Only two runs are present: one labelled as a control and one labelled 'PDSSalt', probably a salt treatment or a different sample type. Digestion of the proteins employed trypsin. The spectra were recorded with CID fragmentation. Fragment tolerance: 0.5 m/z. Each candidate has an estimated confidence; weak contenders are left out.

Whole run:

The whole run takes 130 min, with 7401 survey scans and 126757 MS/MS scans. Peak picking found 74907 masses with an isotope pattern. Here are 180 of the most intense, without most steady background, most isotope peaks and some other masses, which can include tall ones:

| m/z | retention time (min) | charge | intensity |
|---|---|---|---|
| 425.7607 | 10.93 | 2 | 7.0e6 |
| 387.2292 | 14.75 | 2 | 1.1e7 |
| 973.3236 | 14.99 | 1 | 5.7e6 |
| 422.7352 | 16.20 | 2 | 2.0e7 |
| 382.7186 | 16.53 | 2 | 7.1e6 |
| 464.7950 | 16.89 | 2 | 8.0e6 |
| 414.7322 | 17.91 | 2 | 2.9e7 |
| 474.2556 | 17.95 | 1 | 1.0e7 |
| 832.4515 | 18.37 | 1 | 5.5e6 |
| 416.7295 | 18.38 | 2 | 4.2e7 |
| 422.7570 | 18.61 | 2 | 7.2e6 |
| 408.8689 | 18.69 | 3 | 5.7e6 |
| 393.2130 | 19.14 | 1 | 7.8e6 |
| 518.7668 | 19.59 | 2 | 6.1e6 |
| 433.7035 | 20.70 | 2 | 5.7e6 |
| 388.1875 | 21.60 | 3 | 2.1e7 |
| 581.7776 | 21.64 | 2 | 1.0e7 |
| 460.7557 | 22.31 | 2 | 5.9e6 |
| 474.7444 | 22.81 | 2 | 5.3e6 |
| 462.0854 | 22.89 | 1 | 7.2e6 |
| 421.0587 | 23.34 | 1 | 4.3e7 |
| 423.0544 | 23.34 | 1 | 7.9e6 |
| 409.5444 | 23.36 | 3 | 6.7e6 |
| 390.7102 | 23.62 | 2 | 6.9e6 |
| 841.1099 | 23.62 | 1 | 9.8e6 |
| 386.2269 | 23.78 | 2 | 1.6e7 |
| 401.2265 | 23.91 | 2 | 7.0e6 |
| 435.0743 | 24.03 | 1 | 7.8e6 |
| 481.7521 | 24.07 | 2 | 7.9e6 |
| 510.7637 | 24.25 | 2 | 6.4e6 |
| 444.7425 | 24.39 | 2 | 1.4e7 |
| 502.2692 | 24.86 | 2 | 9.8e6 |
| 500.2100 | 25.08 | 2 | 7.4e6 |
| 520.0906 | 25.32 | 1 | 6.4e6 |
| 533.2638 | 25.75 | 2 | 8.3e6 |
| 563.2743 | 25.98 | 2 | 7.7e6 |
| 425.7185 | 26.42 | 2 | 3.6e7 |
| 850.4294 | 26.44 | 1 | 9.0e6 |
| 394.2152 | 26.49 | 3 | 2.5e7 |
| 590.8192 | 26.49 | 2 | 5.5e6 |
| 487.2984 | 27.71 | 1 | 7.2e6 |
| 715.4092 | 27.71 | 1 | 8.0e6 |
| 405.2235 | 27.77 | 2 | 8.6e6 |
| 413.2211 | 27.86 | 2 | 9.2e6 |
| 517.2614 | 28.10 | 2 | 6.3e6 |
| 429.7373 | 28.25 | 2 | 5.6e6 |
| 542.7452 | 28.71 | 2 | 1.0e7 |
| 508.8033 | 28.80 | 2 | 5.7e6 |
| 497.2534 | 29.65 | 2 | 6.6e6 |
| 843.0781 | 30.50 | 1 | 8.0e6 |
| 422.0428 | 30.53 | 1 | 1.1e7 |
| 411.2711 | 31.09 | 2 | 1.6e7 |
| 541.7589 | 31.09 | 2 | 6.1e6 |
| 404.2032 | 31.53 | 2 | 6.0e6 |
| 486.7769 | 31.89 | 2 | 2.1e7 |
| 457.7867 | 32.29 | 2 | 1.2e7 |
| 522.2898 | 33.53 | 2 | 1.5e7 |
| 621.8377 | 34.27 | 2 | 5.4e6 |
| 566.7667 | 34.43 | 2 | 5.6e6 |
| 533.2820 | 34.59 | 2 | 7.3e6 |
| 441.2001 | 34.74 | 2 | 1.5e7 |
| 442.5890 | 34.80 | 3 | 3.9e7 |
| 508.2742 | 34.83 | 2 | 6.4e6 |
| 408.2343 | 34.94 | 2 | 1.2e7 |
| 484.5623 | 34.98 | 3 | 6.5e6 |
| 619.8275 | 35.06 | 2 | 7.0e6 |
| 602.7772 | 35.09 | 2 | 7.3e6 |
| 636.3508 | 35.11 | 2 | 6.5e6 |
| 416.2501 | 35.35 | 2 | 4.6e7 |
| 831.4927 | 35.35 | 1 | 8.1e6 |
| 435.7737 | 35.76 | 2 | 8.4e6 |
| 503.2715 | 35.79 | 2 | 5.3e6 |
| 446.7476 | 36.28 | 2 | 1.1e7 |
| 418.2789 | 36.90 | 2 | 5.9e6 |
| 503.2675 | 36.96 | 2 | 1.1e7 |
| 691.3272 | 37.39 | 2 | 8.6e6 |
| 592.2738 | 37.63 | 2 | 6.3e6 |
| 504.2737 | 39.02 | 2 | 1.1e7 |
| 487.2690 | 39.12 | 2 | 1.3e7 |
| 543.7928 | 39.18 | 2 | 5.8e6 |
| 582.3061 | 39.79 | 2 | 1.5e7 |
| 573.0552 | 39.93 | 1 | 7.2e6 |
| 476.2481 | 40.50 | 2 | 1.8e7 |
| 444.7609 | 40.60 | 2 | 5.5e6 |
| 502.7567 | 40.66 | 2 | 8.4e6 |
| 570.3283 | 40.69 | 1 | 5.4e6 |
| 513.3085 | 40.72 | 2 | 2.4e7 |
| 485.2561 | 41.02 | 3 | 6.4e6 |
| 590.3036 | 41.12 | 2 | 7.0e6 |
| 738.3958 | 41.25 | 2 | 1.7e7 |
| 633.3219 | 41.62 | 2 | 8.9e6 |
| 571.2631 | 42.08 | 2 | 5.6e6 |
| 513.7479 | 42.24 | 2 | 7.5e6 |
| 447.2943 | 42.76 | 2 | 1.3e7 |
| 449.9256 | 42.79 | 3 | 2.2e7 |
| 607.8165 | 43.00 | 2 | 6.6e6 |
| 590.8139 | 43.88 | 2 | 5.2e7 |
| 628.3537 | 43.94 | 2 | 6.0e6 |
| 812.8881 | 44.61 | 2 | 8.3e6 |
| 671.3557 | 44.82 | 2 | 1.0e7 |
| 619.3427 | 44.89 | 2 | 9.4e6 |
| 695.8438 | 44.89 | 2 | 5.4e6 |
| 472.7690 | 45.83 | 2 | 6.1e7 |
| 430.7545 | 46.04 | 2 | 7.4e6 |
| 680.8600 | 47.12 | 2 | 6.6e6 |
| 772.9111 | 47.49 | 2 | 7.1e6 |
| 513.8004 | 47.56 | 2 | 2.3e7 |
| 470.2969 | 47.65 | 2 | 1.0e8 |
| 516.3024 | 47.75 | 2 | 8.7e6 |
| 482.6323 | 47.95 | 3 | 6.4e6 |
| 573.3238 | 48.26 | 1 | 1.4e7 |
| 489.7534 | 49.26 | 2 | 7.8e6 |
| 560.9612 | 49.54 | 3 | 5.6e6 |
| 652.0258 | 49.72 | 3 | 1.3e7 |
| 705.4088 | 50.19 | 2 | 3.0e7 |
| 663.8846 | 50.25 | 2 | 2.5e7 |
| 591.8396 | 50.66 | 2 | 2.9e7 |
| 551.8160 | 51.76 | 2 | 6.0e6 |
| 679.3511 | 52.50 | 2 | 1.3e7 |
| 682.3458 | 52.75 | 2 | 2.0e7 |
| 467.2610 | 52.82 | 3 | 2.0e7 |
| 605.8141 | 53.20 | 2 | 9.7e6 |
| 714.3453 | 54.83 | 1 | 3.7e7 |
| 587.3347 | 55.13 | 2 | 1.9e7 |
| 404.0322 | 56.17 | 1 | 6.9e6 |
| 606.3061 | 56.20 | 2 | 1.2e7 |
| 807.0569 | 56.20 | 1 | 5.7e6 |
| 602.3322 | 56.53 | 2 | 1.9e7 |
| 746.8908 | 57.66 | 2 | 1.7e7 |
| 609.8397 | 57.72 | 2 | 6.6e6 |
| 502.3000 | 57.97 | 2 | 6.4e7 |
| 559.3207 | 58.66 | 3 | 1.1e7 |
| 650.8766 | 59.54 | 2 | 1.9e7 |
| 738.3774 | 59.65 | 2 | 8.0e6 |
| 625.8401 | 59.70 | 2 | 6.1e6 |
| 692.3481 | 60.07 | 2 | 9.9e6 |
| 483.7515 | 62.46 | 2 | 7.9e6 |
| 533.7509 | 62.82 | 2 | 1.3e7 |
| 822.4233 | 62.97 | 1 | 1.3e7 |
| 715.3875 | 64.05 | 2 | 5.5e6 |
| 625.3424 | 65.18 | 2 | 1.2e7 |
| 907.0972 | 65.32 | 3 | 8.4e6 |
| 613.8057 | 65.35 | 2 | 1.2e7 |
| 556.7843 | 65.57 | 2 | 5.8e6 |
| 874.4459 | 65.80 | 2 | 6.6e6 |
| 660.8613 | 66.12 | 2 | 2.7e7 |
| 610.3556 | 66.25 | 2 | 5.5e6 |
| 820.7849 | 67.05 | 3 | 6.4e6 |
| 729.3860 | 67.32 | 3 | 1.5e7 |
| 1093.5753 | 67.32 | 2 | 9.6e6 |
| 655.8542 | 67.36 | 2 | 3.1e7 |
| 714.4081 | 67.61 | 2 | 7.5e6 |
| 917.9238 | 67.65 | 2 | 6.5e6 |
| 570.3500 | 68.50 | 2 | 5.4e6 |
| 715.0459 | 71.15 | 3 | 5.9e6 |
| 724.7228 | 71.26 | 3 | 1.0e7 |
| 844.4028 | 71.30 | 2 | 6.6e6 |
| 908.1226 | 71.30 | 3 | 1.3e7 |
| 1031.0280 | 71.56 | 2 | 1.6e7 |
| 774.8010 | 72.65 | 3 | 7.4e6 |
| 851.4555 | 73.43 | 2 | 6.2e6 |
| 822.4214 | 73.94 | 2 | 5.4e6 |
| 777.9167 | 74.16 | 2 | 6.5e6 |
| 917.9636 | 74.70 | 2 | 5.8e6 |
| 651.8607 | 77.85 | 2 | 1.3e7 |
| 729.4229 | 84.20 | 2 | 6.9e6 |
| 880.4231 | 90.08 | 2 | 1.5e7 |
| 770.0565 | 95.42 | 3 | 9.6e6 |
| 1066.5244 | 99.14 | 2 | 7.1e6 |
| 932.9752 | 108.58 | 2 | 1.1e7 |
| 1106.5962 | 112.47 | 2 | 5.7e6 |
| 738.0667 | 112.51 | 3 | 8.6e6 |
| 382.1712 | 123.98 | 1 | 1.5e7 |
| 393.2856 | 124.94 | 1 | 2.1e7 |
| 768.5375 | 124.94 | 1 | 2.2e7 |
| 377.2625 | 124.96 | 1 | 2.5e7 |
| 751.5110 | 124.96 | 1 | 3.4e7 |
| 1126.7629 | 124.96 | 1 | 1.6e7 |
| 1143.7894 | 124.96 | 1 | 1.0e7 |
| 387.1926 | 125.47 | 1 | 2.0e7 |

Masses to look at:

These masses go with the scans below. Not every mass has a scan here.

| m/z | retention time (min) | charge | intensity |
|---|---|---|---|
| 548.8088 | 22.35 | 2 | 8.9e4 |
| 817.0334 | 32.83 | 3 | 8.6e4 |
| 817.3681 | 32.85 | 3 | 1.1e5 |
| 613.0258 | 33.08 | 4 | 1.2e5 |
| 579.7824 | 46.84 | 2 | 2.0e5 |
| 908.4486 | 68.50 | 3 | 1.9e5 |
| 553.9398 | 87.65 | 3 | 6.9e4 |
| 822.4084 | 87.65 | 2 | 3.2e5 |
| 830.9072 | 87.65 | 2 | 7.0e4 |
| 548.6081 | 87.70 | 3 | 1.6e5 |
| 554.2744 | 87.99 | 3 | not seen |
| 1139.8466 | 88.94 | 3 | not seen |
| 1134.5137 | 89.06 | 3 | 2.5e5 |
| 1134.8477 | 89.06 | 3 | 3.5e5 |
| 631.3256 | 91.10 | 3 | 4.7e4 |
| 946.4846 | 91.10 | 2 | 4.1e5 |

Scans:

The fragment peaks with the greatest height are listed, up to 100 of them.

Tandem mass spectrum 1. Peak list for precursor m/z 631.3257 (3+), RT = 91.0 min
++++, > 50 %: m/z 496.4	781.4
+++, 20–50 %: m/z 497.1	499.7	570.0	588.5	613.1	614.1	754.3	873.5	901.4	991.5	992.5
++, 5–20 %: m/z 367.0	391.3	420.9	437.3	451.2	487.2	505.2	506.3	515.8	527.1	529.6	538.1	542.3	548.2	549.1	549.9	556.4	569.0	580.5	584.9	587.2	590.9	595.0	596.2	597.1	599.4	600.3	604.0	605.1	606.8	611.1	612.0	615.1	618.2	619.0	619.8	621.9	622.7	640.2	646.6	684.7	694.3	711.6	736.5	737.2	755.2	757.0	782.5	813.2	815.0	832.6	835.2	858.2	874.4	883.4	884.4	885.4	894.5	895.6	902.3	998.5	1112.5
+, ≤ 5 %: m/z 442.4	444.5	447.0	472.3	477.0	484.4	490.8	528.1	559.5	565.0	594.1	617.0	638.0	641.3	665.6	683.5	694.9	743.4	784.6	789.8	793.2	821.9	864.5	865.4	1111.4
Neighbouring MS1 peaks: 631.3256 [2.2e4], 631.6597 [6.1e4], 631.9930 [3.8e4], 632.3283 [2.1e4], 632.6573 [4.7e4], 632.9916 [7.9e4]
Matched peaks: 505.2 = y4, 618.2 = y5 +L, 781.4 = y6 +Y, 391.3 = y6²⁺, 894.5 = y7 +I, 991.5 = y8 +P, 496.4 = y8²⁺, 570.0 = y9²⁺ +F, 757.0 = y12²⁺ +FIN, 527.1 = b4, 640.2 = b5 +I, 754.3 = b6 +N, 901.4 = b7 +F, 451.2 = b7²⁺, 998.5 = b8 +P, 499.7 = b8²⁺, 556.4 = b9²⁺ +I, 873.5 = b14²⁺, 737.2 = b6-NH3, 506.3 = y4 M+1, 641.3 = b5 M+1, 755.2 = b6 M+1, 782.5 = y6 M+1, 895.6 = y7 M+1, 902.3 = b7 M+1, 992.5 = y8 M+1
Putative IDs:
  YSEFINFPIYLWATK (99%)

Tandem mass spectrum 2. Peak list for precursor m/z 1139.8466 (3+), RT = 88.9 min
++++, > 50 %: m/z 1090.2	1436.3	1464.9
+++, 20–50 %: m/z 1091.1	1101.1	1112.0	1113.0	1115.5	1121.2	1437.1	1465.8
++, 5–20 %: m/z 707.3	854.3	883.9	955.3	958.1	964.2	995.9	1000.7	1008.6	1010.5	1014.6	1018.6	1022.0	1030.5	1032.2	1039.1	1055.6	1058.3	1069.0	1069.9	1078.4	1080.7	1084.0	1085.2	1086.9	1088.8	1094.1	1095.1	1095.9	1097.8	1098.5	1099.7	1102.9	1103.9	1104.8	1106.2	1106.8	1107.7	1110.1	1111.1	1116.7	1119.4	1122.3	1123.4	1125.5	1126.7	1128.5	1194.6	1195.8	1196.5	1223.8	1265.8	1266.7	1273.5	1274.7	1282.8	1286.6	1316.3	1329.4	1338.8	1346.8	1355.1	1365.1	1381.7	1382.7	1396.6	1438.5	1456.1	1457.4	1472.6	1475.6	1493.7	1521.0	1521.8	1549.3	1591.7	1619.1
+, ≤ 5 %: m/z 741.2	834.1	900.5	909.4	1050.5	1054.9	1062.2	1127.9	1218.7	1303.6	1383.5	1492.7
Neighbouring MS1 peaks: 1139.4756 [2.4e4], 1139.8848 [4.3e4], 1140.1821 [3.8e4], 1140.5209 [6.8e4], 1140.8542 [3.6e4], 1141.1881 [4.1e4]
Matched peaks: 707.3 = y7, 854.3 = y8 +F, 955.3 = y9 +T, 1125.5 = y11 +GL, 1196.5 = y12 +A, 1382.7 = y14 +GE, 834.1 = y17²⁺ +ANV, 964.2 = y19²⁺ +PY, 1194.6 = y24²⁺, 1316.3 = y26²⁺ +GW, 1030.5 = b8, 1018.6 = b18²⁺, 1112.0 = b20²⁺ +GE, 1282.8 = b24²⁺, 1126.7 = y11 M+1, 1383.5 = y14 M+1
Putative IDs:
  WENPLM[+15.9949]GWTSTGDPYANVGEAGLTFDSAESAK (85%)
  another sequence or form (15%)

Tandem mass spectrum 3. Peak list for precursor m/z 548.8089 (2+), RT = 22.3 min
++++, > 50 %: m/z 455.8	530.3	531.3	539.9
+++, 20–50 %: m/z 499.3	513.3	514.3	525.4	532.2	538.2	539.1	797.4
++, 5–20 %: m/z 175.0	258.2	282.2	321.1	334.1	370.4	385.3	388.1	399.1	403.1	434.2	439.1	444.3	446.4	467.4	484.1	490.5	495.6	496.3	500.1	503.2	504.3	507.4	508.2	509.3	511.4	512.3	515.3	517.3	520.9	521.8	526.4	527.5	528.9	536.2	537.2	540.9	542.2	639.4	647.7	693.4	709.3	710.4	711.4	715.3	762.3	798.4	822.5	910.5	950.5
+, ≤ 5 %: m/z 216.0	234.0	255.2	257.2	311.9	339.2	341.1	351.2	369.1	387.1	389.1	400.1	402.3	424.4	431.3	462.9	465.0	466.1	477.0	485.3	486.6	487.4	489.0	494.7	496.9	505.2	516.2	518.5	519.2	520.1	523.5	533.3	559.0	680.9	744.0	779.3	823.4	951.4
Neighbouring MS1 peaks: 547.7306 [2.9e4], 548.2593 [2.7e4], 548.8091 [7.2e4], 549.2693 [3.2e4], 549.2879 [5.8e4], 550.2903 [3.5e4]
Matched peaks: 525.4 = y4, 639.4 = y5 +N, 710.4 = y6 +A, 797.4 = y7 +S, 910.5 = y8 +L, 455.8 = y8²⁺, 499.3 = y9²⁺ +S, 387.1 = b4, 709.3 = b7 +ANH, 822.5 = b8 +L, 950.5 = b9 +Q, 257.2 = y2-H2O, 258.2 = y2-NH3, 507.4 = y4-H2O, 693.4 = y6-NH3, 282.2 = b3-H2O, 369.1 = b4-H2O, 539.9 = parent-H2O²⁺, 526.4 = y4 M+1, 711.4 = y6 M+1, 798.4 = y7 M+1, 823.4 = b8 M+1, 951.4 = b9 M+1
Putative IDs:
  VSLSANHLQK (99%)

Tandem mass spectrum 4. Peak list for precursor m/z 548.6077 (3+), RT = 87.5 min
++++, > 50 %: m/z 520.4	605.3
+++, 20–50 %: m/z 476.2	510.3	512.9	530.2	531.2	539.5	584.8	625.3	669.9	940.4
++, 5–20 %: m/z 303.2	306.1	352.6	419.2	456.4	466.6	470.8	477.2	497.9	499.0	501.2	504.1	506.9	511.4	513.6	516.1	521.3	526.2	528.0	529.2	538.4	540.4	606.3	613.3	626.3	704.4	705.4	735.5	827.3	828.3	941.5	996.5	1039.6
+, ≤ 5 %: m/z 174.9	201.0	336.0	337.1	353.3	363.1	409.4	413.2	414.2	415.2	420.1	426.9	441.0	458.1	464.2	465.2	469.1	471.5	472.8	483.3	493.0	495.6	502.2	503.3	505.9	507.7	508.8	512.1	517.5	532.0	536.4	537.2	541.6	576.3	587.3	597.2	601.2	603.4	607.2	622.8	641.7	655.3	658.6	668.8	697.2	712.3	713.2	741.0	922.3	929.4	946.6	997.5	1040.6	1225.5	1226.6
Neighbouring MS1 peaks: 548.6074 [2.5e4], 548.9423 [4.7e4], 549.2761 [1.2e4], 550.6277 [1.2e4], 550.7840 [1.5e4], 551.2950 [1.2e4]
Matched peaks: 306.1 = y2 +MR, 419.2 = y3 +L, 476.2 = y4 +G, 605.3 = y5 +E, 303.2 = y5²⁺, 704.4 = y6 +V, 352.6 = y6²⁺, 409.4 = y7²⁺ +L, 466.6 = y8²⁺ +D, 510.3 = y9²⁺ +S, 363.1 = b3 +SFQ, 526.2 = b4 +Y, 625.3 = b5 +V, 712.3 = b6 +S, 827.3 = b7 +D, 940.4 = b8 +L, 470.8 = b8²⁺, 1039.6 = b9 +V, 520.4 = b9²⁺, 584.8 = b10²⁺ +E, 1225.5 = b11 +G, 613.3 = b11²⁺, 669.9 = b12²⁺ +L, 735.5 = b13²⁺ +M, 587.3 = y5-H2O, 420.1 = y3 M+1, 477.2 = y4 M+1, 606.3 = y5 M+1, 626.3 = b5 M+1, 713.2 = b6 M+1, 828.3 = b7 M+1, 941.5 = b8 M+1, 1040.6 = b9 M+1, 1226.6 = b11 M+1
Putative IDs:
  SFQYVSDLVEGLMR (99%)

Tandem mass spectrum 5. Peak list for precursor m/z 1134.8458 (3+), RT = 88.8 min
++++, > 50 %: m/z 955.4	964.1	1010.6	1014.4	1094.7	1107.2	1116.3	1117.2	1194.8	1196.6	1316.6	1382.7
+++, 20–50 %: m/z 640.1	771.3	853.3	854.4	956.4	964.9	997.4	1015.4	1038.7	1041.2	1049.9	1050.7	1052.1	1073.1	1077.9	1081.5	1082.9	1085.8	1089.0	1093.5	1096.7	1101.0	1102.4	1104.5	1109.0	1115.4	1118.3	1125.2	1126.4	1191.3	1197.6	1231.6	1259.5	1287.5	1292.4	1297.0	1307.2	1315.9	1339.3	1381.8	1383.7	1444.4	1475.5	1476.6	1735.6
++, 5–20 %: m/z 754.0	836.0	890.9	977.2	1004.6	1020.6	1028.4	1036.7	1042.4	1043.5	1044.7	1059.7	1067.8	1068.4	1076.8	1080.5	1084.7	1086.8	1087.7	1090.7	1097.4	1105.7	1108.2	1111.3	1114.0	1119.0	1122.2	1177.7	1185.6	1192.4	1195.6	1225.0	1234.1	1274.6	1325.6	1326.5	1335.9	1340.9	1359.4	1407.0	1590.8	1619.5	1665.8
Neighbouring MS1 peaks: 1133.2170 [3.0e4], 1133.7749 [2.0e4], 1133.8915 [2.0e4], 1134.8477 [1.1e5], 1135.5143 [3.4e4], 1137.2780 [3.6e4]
Matched peaks: 955.4 = y9, 1068.4 = y10 +L, 1196.6 = y12 +AG, 1325.6 = y13 +E, 1382.7 = y14 +G, 964.1 = y19²⁺, 1049.9 = y21²⁺ +GD, 1194.8 = y24²⁺ +TST, 1287.5 = y25²⁺ +W, 1316.6 = y26²⁺ +G, 1381.8 = y27²⁺ +M, 640.1 = b5, 771.3 = b6 +M, 1014.4 = b8 +GW, 1115.4 = b9 +T, 1475.5 = b13, 1735.6 = b15 +PY, 1010.6 = b18²⁺ +ANV, 1274.6 = b24²⁺, 1097.4 = b9-H2O, 1094.7 = b20-H2O²⁺, 1339.3 = b25-H2O²⁺, 956.4 = y9 M+1, 1015.4 = b8 M+1, 1197.6 = y12 M+1, 1383.7 = y14 M+1
Putative IDs:
  WENPLMGWTSTGDPYANVGEAGLTFDSAESAK picked at isotope +1 (90%)

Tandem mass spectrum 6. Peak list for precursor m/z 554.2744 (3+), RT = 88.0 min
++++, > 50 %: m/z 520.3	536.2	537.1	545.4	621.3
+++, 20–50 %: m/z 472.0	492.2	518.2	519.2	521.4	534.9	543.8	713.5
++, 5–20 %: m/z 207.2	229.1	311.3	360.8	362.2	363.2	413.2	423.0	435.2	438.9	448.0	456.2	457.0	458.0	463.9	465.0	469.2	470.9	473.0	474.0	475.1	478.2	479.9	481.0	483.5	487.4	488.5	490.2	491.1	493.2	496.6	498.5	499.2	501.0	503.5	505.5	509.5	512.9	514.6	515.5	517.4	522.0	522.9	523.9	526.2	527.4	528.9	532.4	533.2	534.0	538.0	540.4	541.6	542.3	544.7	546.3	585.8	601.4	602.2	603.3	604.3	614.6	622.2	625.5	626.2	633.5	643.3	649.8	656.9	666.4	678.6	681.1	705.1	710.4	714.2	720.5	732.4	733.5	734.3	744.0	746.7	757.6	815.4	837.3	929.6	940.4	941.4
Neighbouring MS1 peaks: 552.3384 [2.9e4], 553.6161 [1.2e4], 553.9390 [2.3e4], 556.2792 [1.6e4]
Matched peaks: 435.2 = y3 +LM[+15.9949]R, 492.2 = y4 +G, 621.3 = y5 +E, 311.3 = y5²⁺, 720.5 = y6 +V, 360.8 = y6²⁺, 518.2 = y9²⁺ +SDL, 713.5 = y12²⁺ +QYV, 526.2 = b4, 940.4 = b8, 470.9 = b8²⁺, 520.3 = b9²⁺ +V, 207.2 = a2, 475.1 = y8²⁺ or y4-NH3, 604.3 = y5-NH3 or b11-H2O²⁺, 493.2 = y4 M+1, 527.4 = b4 M+1, 622.2 = y5 M+1
Putative IDs:
  SFQYVSDLVEGLM[+15.9949]R picked at isotope +1 (99%)

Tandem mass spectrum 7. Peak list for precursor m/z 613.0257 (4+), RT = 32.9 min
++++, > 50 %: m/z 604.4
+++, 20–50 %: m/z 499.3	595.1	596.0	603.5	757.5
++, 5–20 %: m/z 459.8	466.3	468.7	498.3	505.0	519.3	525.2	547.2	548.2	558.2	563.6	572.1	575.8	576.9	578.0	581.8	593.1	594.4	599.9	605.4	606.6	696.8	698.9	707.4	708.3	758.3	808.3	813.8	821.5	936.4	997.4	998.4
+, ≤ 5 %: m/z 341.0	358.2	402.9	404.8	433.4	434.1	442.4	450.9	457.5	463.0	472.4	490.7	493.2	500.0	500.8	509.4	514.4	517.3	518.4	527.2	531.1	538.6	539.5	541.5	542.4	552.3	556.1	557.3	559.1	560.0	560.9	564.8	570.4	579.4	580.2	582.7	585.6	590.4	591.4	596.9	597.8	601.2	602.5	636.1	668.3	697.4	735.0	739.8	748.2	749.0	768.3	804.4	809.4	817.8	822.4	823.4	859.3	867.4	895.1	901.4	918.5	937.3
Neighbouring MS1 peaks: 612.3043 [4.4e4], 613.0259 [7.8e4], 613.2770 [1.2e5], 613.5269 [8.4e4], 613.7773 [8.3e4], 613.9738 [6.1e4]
Matched peaks: 547.2 = y5, 707.4 = y6 +C[+57.0215], 808.3 = y7 +T, 936.4 = y8 +Q, 468.7 = y8²⁺, 558.2 = b5, 859.3 = b7 +WD, 757.5 = b13²⁺, 821.5 = b14²⁺ +Q, 581.8 = b15³⁺ +T, 599.9 = b10-H2O²⁺, 698.9 = b12-H2O²⁺, 559.1 = b5 M+1, 809.4 = y7 M+1, 937.3 = y8 M+1
Putative IDs:
  HEYGAWDDKNPTVQTC[+57.0215]NANTK (99%)

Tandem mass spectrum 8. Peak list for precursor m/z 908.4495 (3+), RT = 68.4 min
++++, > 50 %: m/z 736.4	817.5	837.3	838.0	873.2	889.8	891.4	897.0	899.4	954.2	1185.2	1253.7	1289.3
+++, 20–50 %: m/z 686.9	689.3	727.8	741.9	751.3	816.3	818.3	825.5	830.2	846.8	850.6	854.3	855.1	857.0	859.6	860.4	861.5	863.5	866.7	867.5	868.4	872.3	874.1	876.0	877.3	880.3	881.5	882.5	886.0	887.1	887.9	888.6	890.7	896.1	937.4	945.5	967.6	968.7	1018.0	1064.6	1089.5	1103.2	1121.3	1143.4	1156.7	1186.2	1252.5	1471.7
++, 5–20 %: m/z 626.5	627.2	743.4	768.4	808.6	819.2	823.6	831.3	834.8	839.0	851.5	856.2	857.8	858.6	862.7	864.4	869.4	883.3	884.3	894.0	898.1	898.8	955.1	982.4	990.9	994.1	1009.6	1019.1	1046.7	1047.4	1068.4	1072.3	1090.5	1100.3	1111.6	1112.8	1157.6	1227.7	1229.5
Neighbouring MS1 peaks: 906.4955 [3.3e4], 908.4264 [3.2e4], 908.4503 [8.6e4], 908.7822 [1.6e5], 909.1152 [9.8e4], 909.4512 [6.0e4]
Matched peaks: 689.3 = y6, 817.5 = y8 +GA, 1089.5 = y11 +GQS, 1252.5 = y12 +Y, 990.9 = y18²⁺, 1064.6 = y19²⁺ +F, 1121.3 = y20²⁺ +I, 1156.7 = y21²⁺ +A, 1185.2 = y22²⁺ +G, 743.4 = b8, 899.4 = b9 +R, 1111.6 = b11 +PD, 686.9 = b13²⁺ +NF, 1471.7 = b14 +V, 736.4 = b14²⁺, 818.3 = b15²⁺ +Y, 954.2 = b18²⁺ +GQS, 1018.0 = b20²⁺ +GA, 1046.7 = b21²⁺ +G, 1253.7 = b24²⁺ +NNW, 1289.3 = b25²⁺ +A, 1090.5 = y11 M+1
Putative IDs:
  SGPIGAIFRPDNFVYGQSGAGNNWAK (99%)

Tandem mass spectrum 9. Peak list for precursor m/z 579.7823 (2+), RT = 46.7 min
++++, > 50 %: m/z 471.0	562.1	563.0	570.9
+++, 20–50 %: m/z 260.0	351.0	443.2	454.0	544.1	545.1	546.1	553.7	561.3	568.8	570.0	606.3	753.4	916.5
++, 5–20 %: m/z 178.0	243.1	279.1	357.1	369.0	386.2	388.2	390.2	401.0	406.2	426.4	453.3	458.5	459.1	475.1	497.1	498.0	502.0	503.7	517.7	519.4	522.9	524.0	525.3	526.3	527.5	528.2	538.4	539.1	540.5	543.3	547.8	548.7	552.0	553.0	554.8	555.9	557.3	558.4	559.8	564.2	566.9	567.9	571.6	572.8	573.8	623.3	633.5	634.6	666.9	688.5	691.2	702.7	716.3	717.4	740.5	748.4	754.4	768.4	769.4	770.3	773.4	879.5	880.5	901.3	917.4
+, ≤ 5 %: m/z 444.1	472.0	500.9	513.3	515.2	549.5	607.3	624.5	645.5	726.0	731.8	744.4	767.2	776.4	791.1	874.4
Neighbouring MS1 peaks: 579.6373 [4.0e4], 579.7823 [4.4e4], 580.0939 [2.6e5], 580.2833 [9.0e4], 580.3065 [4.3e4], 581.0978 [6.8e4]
Matched peaks: 386.2 = y4, 443.2 = y5 +G, 606.3 = y6 +Y, 753.4 = y7 +F, 916.5 = y8 +Y, 243.1 = b2 +LE, 406.2 = b3 +Y, 716.3 = b5 +FY, 773.4 = b6 +G, 388.2 = b3-H2O, 525.3 = a4, 570.9 = parent-H2O²⁺, 444.1 = y5 M+1, 607.3 = y6 M+1, 717.4 = b5 M+1, 754.4 = y7 M+1, 917.4 = y8 M+1
Putative IDs:
  LEYFYGPGGR (99%)

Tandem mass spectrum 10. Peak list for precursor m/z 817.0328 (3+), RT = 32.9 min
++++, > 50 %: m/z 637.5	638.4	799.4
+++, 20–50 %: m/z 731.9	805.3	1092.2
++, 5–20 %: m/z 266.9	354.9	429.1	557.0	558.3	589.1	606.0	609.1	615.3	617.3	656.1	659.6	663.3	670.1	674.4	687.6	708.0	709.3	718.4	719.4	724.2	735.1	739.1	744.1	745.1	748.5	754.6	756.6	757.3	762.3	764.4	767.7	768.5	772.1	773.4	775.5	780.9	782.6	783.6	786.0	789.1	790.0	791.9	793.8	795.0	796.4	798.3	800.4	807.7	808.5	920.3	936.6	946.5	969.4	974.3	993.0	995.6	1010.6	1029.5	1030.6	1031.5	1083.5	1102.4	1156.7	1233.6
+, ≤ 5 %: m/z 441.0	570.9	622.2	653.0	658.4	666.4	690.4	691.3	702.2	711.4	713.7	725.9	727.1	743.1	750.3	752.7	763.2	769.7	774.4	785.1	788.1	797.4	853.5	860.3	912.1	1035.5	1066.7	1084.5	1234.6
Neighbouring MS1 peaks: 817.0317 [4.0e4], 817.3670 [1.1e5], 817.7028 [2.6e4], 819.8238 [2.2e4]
Same neutral mass as scan 7, at another charge and at about the same time. The peaks in common include that scan's b5, b13²⁺ and y7.
Matched peaks: 808.5 = y7, 1233.6 = y11, 617.3 = y11²⁺, 674.4 = y12²⁺ +N, 853.5 = y15²⁺ +DDK, 946.5 = y16²⁺ +W, 1010.6 = y18²⁺ +GA, 1092.2 = y19²⁺ +Y, 1156.7 = y20²⁺ +E, 558.3 = b5, 744.1 = b6 +W, 974.3 = b8 +DD, 1102.4 = b9 +K, 708.0 = b12²⁺ +NPT, 757.3 = b13²⁺ +V, 768.5 = b20³⁺, 1234.6 = y11 M+1
Putative IDs:
  HEYGAWDDKNPTVQTC[+57.0215]NANTK (99%)

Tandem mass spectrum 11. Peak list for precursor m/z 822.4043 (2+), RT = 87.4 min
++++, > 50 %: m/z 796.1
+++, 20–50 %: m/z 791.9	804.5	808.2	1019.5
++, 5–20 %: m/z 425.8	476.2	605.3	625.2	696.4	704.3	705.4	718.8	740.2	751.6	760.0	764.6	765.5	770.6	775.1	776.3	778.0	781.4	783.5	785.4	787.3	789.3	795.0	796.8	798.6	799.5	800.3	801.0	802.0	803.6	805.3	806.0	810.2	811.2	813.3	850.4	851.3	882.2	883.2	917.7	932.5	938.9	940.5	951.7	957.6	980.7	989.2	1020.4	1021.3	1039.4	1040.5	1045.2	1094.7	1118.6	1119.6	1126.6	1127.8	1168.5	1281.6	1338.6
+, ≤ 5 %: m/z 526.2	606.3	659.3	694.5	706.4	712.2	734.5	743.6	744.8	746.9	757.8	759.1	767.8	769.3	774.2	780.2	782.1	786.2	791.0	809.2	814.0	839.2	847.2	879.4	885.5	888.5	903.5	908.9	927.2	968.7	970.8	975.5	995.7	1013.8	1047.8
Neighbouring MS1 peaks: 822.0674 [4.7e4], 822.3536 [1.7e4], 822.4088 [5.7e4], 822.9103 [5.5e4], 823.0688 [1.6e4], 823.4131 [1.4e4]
Same neutral mass as scan 4, in a different charge state and at about the same time. The peaks in common include scan 4's b4, b5, b8, b9, y4, y5 and y6.
Matched peaks: 476.2 = y4, 605.3 = y5 +E, 704.3 = y6 +V, 932.5 = y8 +DL, 1019.5 = y9 +S, 1118.6 = y10 +V, 1281.6 = y11 +Y, 705.4 = y12²⁺ +Q, 526.2 = b4, 625.2 = b5 +V, 940.5 = b8 +SDL, 1039.4 = b9 +V, 1168.5 = b10 +E, 1338.6 = b12 +GL, 810.2 = b7-NH3, 813.3 = parent-H2O²⁺, 606.3 = y5 M+1, 811.2 = b7-NH3 M+1, 1020.4 = y9 M+1, 1040.5 = b9 M+1, 1119.6 = y10 M+1
Putative IDs:
  SFQYVSDLVEGLMR (99%)

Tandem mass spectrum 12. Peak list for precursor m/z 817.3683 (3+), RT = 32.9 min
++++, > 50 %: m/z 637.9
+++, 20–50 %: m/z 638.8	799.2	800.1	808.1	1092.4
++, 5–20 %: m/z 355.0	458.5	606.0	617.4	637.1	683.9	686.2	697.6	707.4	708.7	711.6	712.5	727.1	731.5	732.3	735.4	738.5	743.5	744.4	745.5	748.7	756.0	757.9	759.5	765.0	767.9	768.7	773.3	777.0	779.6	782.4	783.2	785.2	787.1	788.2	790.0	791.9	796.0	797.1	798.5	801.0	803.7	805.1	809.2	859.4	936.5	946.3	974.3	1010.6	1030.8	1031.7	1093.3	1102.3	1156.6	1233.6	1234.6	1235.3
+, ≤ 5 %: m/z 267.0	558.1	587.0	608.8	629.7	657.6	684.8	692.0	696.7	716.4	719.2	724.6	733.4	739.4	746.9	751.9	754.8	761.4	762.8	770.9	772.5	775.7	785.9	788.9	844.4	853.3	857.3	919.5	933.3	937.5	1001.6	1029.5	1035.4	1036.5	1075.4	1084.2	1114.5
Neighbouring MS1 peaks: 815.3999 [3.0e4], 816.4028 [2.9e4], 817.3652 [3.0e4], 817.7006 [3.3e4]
Matched peaks: 707.4 = y6, 808.1 = y7 +T, 936.5 = y8 +Q, 1233.6 = y11 +PTV, 617.4 = y11²⁺, 738.5 = y13²⁺ +KN, 796.0 = y14²⁺ +D, 1010.6 = y18²⁺, 1156.6 = y20²⁺ +EY, 558.1 = b5, 744.4 = b6 +W, 859.4 = b7 +D, 974.3 = b8 +D, 1102.3 = b9 +K, 1092.4 = y19²⁺ or b19-H2O²⁺, 809.2 = y7 M+1, 937.5 = y8 M+1, 1234.6 = y11 M+1
Putative IDs:
  HEYGAWDDKNPTVQTC[+57.0215]NANTK picked at isotope +1 (99%)

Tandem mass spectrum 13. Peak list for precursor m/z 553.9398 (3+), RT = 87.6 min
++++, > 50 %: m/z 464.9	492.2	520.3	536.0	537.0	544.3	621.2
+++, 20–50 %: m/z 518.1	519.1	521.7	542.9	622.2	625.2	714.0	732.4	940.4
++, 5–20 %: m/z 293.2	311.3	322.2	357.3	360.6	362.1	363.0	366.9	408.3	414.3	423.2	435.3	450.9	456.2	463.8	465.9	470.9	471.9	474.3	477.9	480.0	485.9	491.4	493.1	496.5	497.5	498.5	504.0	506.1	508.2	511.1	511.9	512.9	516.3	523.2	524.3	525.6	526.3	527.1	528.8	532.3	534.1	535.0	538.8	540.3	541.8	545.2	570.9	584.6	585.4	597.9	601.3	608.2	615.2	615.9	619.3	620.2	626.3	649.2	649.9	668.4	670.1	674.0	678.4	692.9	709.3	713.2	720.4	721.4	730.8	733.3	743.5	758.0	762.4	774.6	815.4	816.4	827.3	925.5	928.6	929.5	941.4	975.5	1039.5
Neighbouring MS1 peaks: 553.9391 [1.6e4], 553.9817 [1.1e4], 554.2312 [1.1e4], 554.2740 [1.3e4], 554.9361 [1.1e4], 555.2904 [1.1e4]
Compared with scan 4, the neutral mass is about 16.00 Da heavier. The peaks in common include scan 4's b5, b7, b8, b8²⁺, b9 and b9²⁺. Shifted by that mass, divided by the ion's charge: scan 4's b13²⁺ to 743.5, y2 to 322.2, y3 to 435.3, y4 to 492.2, y5 to 621.2.
Matched peaks: 322.2 = y2 +M[+15.9949]R, 435.3 = y3 +L, 492.2 = y4 +G, 621.2 = y5 +E, 311.3 = y5²⁺, 720.4 = y6 +V, 518.1 = y9²⁺ +SDL, 649.2 = y11²⁺ +YV, 625.2 = b5, 827.3 = b7 +SD, 414.3 = b7²⁺, 940.4 = b8 +L, 470.9 = b8²⁺, 1039.5 = b9 +V, 520.3 = b9²⁺, 743.5 = b13²⁺, 608.2 = b5-NH3, 493.1 = y4 M+1, 622.2 = y5 M+1, 626.3 = b5 M+1, 721.4 = y6 M+1, 941.4 = b8 M+1
Putative IDs:
  SFQYVSDLVEGLM[+15.9949]R (99%)

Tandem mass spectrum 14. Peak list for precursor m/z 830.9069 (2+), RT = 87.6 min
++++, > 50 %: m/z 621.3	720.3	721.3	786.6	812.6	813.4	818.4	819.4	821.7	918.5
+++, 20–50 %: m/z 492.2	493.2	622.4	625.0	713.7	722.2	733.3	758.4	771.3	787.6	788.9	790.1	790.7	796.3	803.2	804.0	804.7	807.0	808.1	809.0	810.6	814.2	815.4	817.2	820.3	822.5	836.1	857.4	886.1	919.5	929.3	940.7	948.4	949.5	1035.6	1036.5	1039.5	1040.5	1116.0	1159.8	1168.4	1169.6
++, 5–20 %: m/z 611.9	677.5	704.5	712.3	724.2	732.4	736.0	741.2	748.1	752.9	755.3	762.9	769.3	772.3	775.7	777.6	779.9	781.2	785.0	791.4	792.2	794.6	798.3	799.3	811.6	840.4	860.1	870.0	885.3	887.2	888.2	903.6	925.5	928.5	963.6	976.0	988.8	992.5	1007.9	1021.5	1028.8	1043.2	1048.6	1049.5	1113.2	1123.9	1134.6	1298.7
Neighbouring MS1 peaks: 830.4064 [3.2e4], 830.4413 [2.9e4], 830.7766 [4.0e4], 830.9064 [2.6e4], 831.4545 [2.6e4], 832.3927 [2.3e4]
Matched peaks: 492.2 = y4, 621.3 = y5 +E, 720.3 = y6 +V, 948.4 = y8 +DL, 1035.6 = y9 +S, 1134.6 = y10 +V, 712.3 = b6, 1039.5 = b9 +DLV, 1168.4 = b10 +E, 1021.5 = b9-H2O, 821.7 = parent-H2O²⁺, 622.4 = y5 M+1, 949.5 = y8 M+1, 1036.5 = y9 M+1, 1040.5 = b9 M+1, 1169.6 = b10 M+1
Putative IDs:
  SFQYVSDLVEGLM[+15.9949]R picked at isotope +1 (99%)

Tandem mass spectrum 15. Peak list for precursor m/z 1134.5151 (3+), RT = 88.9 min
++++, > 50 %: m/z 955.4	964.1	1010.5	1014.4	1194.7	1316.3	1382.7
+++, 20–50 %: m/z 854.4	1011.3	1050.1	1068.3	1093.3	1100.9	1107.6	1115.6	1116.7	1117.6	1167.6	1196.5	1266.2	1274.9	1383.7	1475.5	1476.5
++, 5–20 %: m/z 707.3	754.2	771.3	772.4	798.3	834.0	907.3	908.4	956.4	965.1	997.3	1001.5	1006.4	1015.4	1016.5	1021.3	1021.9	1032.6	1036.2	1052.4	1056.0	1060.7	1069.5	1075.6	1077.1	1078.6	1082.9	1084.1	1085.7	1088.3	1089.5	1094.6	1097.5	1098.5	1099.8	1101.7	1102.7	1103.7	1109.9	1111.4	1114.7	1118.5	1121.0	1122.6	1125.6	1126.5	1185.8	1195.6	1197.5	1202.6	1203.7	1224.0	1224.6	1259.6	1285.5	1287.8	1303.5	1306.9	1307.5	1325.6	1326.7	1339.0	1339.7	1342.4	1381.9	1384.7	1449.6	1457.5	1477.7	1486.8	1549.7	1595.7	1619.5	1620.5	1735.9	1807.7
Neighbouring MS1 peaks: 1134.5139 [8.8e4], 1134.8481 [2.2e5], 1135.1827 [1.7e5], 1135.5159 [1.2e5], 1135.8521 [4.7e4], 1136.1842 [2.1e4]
Relative to scan 2, this peptide measures about 15.99 Da lighter. The peaks in common include that scan's y9, y11, y12, y14, y17²⁺, y19²⁺, y24²⁺ and y26²⁺. Shifted by that mass, divided by the ion's charge: that scan's b8 to 1014.4, b18²⁺ to 1010.5, b20²⁺ to 1103.7, b24²⁺ to 1274.9.
Matched peaks: 707.3 = y7, 854.4 = y8 +F, 955.4 = y9 +T, 1125.6 = y11 +GL, 1196.5 = y12 +A, 1325.6 = y13 +E, 1382.7 = y14 +G, 1595.7 = y16 +NV, 798.3 = y16²⁺, 834.0 = y17²⁺ +A, 964.1 = y19²⁺ +PY, 1021.9 = y20²⁺ +D, 1050.1 = y21²⁺ +G, 1194.7 = y24²⁺ +TST, 1287.8 = y25²⁺ +W, 1316.3 = y26²⁺ +G, 1381.9 = y27²⁺ +M, 1486.8 = y29²⁺ +PL, 771.3 = b6, 1014.4 = b8 +GW, 1115.6 = b9 +T, 1202.6 = b10 +S, 1303.5 = b11 +T, 1475.5 = b13 +GD, 1735.9 = b15 +PY, 1010.5 = b18²⁺ +ANV, 1103.7 = b20²⁺ +GE, 1167.6 = b22²⁺ +AG, 1224.0 = b23²⁺ +L, 1274.9 = b24²⁺ +T, 1097.5 = b9-H2O, 1285.5 = b11-H2O, 1457.5 = b13-H2O, 1001.5 = b18-H2O²⁺, 1094.6 = b20-H2O²⁺, 772.4 = b6 M+1, 956.4 = y9 M+1, 1015.4 = b8 M+1, 1126.5 = y11 M+1, 1197.5 = y12 M+1, 1203.7 = b10 M+1, 1326.7 = y13 M+1, 1383.7 = y14 M+1, 1476.5 = b13 M+1
Putative IDs:
  WENPLMGWTSTGDPYANVGEAGLTFDSAESAK (99%)

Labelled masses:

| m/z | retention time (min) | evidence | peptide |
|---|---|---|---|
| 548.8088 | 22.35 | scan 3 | VSLSANHLQK |
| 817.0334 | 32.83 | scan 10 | HEYGAWDDKNPTVQTC[+57.0215]NANTK |
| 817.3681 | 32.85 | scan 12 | HEYGAWDDKNPTVQTC[+57.0215]NANTK picked at isotope +1 |
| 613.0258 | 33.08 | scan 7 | HEYGAWDDKNPTVQTC[+57.0215]NANTK |
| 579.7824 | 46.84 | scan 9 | LEYFYGPGGR |
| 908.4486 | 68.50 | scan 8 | SGPIGAIFRPDNFVYGQSGAGNNWAK |
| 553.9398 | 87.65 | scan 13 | SFQYVSDLVEGLM[+15.9949]R |
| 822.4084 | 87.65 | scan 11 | SFQYVSDLVEGLMR |
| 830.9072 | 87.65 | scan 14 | SFQYVSDLVEGLM[+15.9949]R picked at isotope +1 |
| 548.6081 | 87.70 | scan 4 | SFQYVSDLVEGLMR |
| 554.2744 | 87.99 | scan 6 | SFQYVSDLVEGLM[+15.9949]R picked at isotope +1 |
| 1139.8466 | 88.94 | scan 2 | WENPLM[+15.9949]GWTSTGDPYANVGEAGLTFDSAESAK |
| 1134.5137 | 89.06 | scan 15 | WENPLMGWTSTGDPYANVGEAGLTFDSAESAK |
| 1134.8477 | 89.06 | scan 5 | WENPLMGWTSTGDPYANVGEAGLTFDSAESAK picked at isotope +1 |
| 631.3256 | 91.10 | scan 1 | YSEFINFPIYLWATK |
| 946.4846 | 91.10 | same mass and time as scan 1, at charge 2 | YSEFINFPIYLWATK |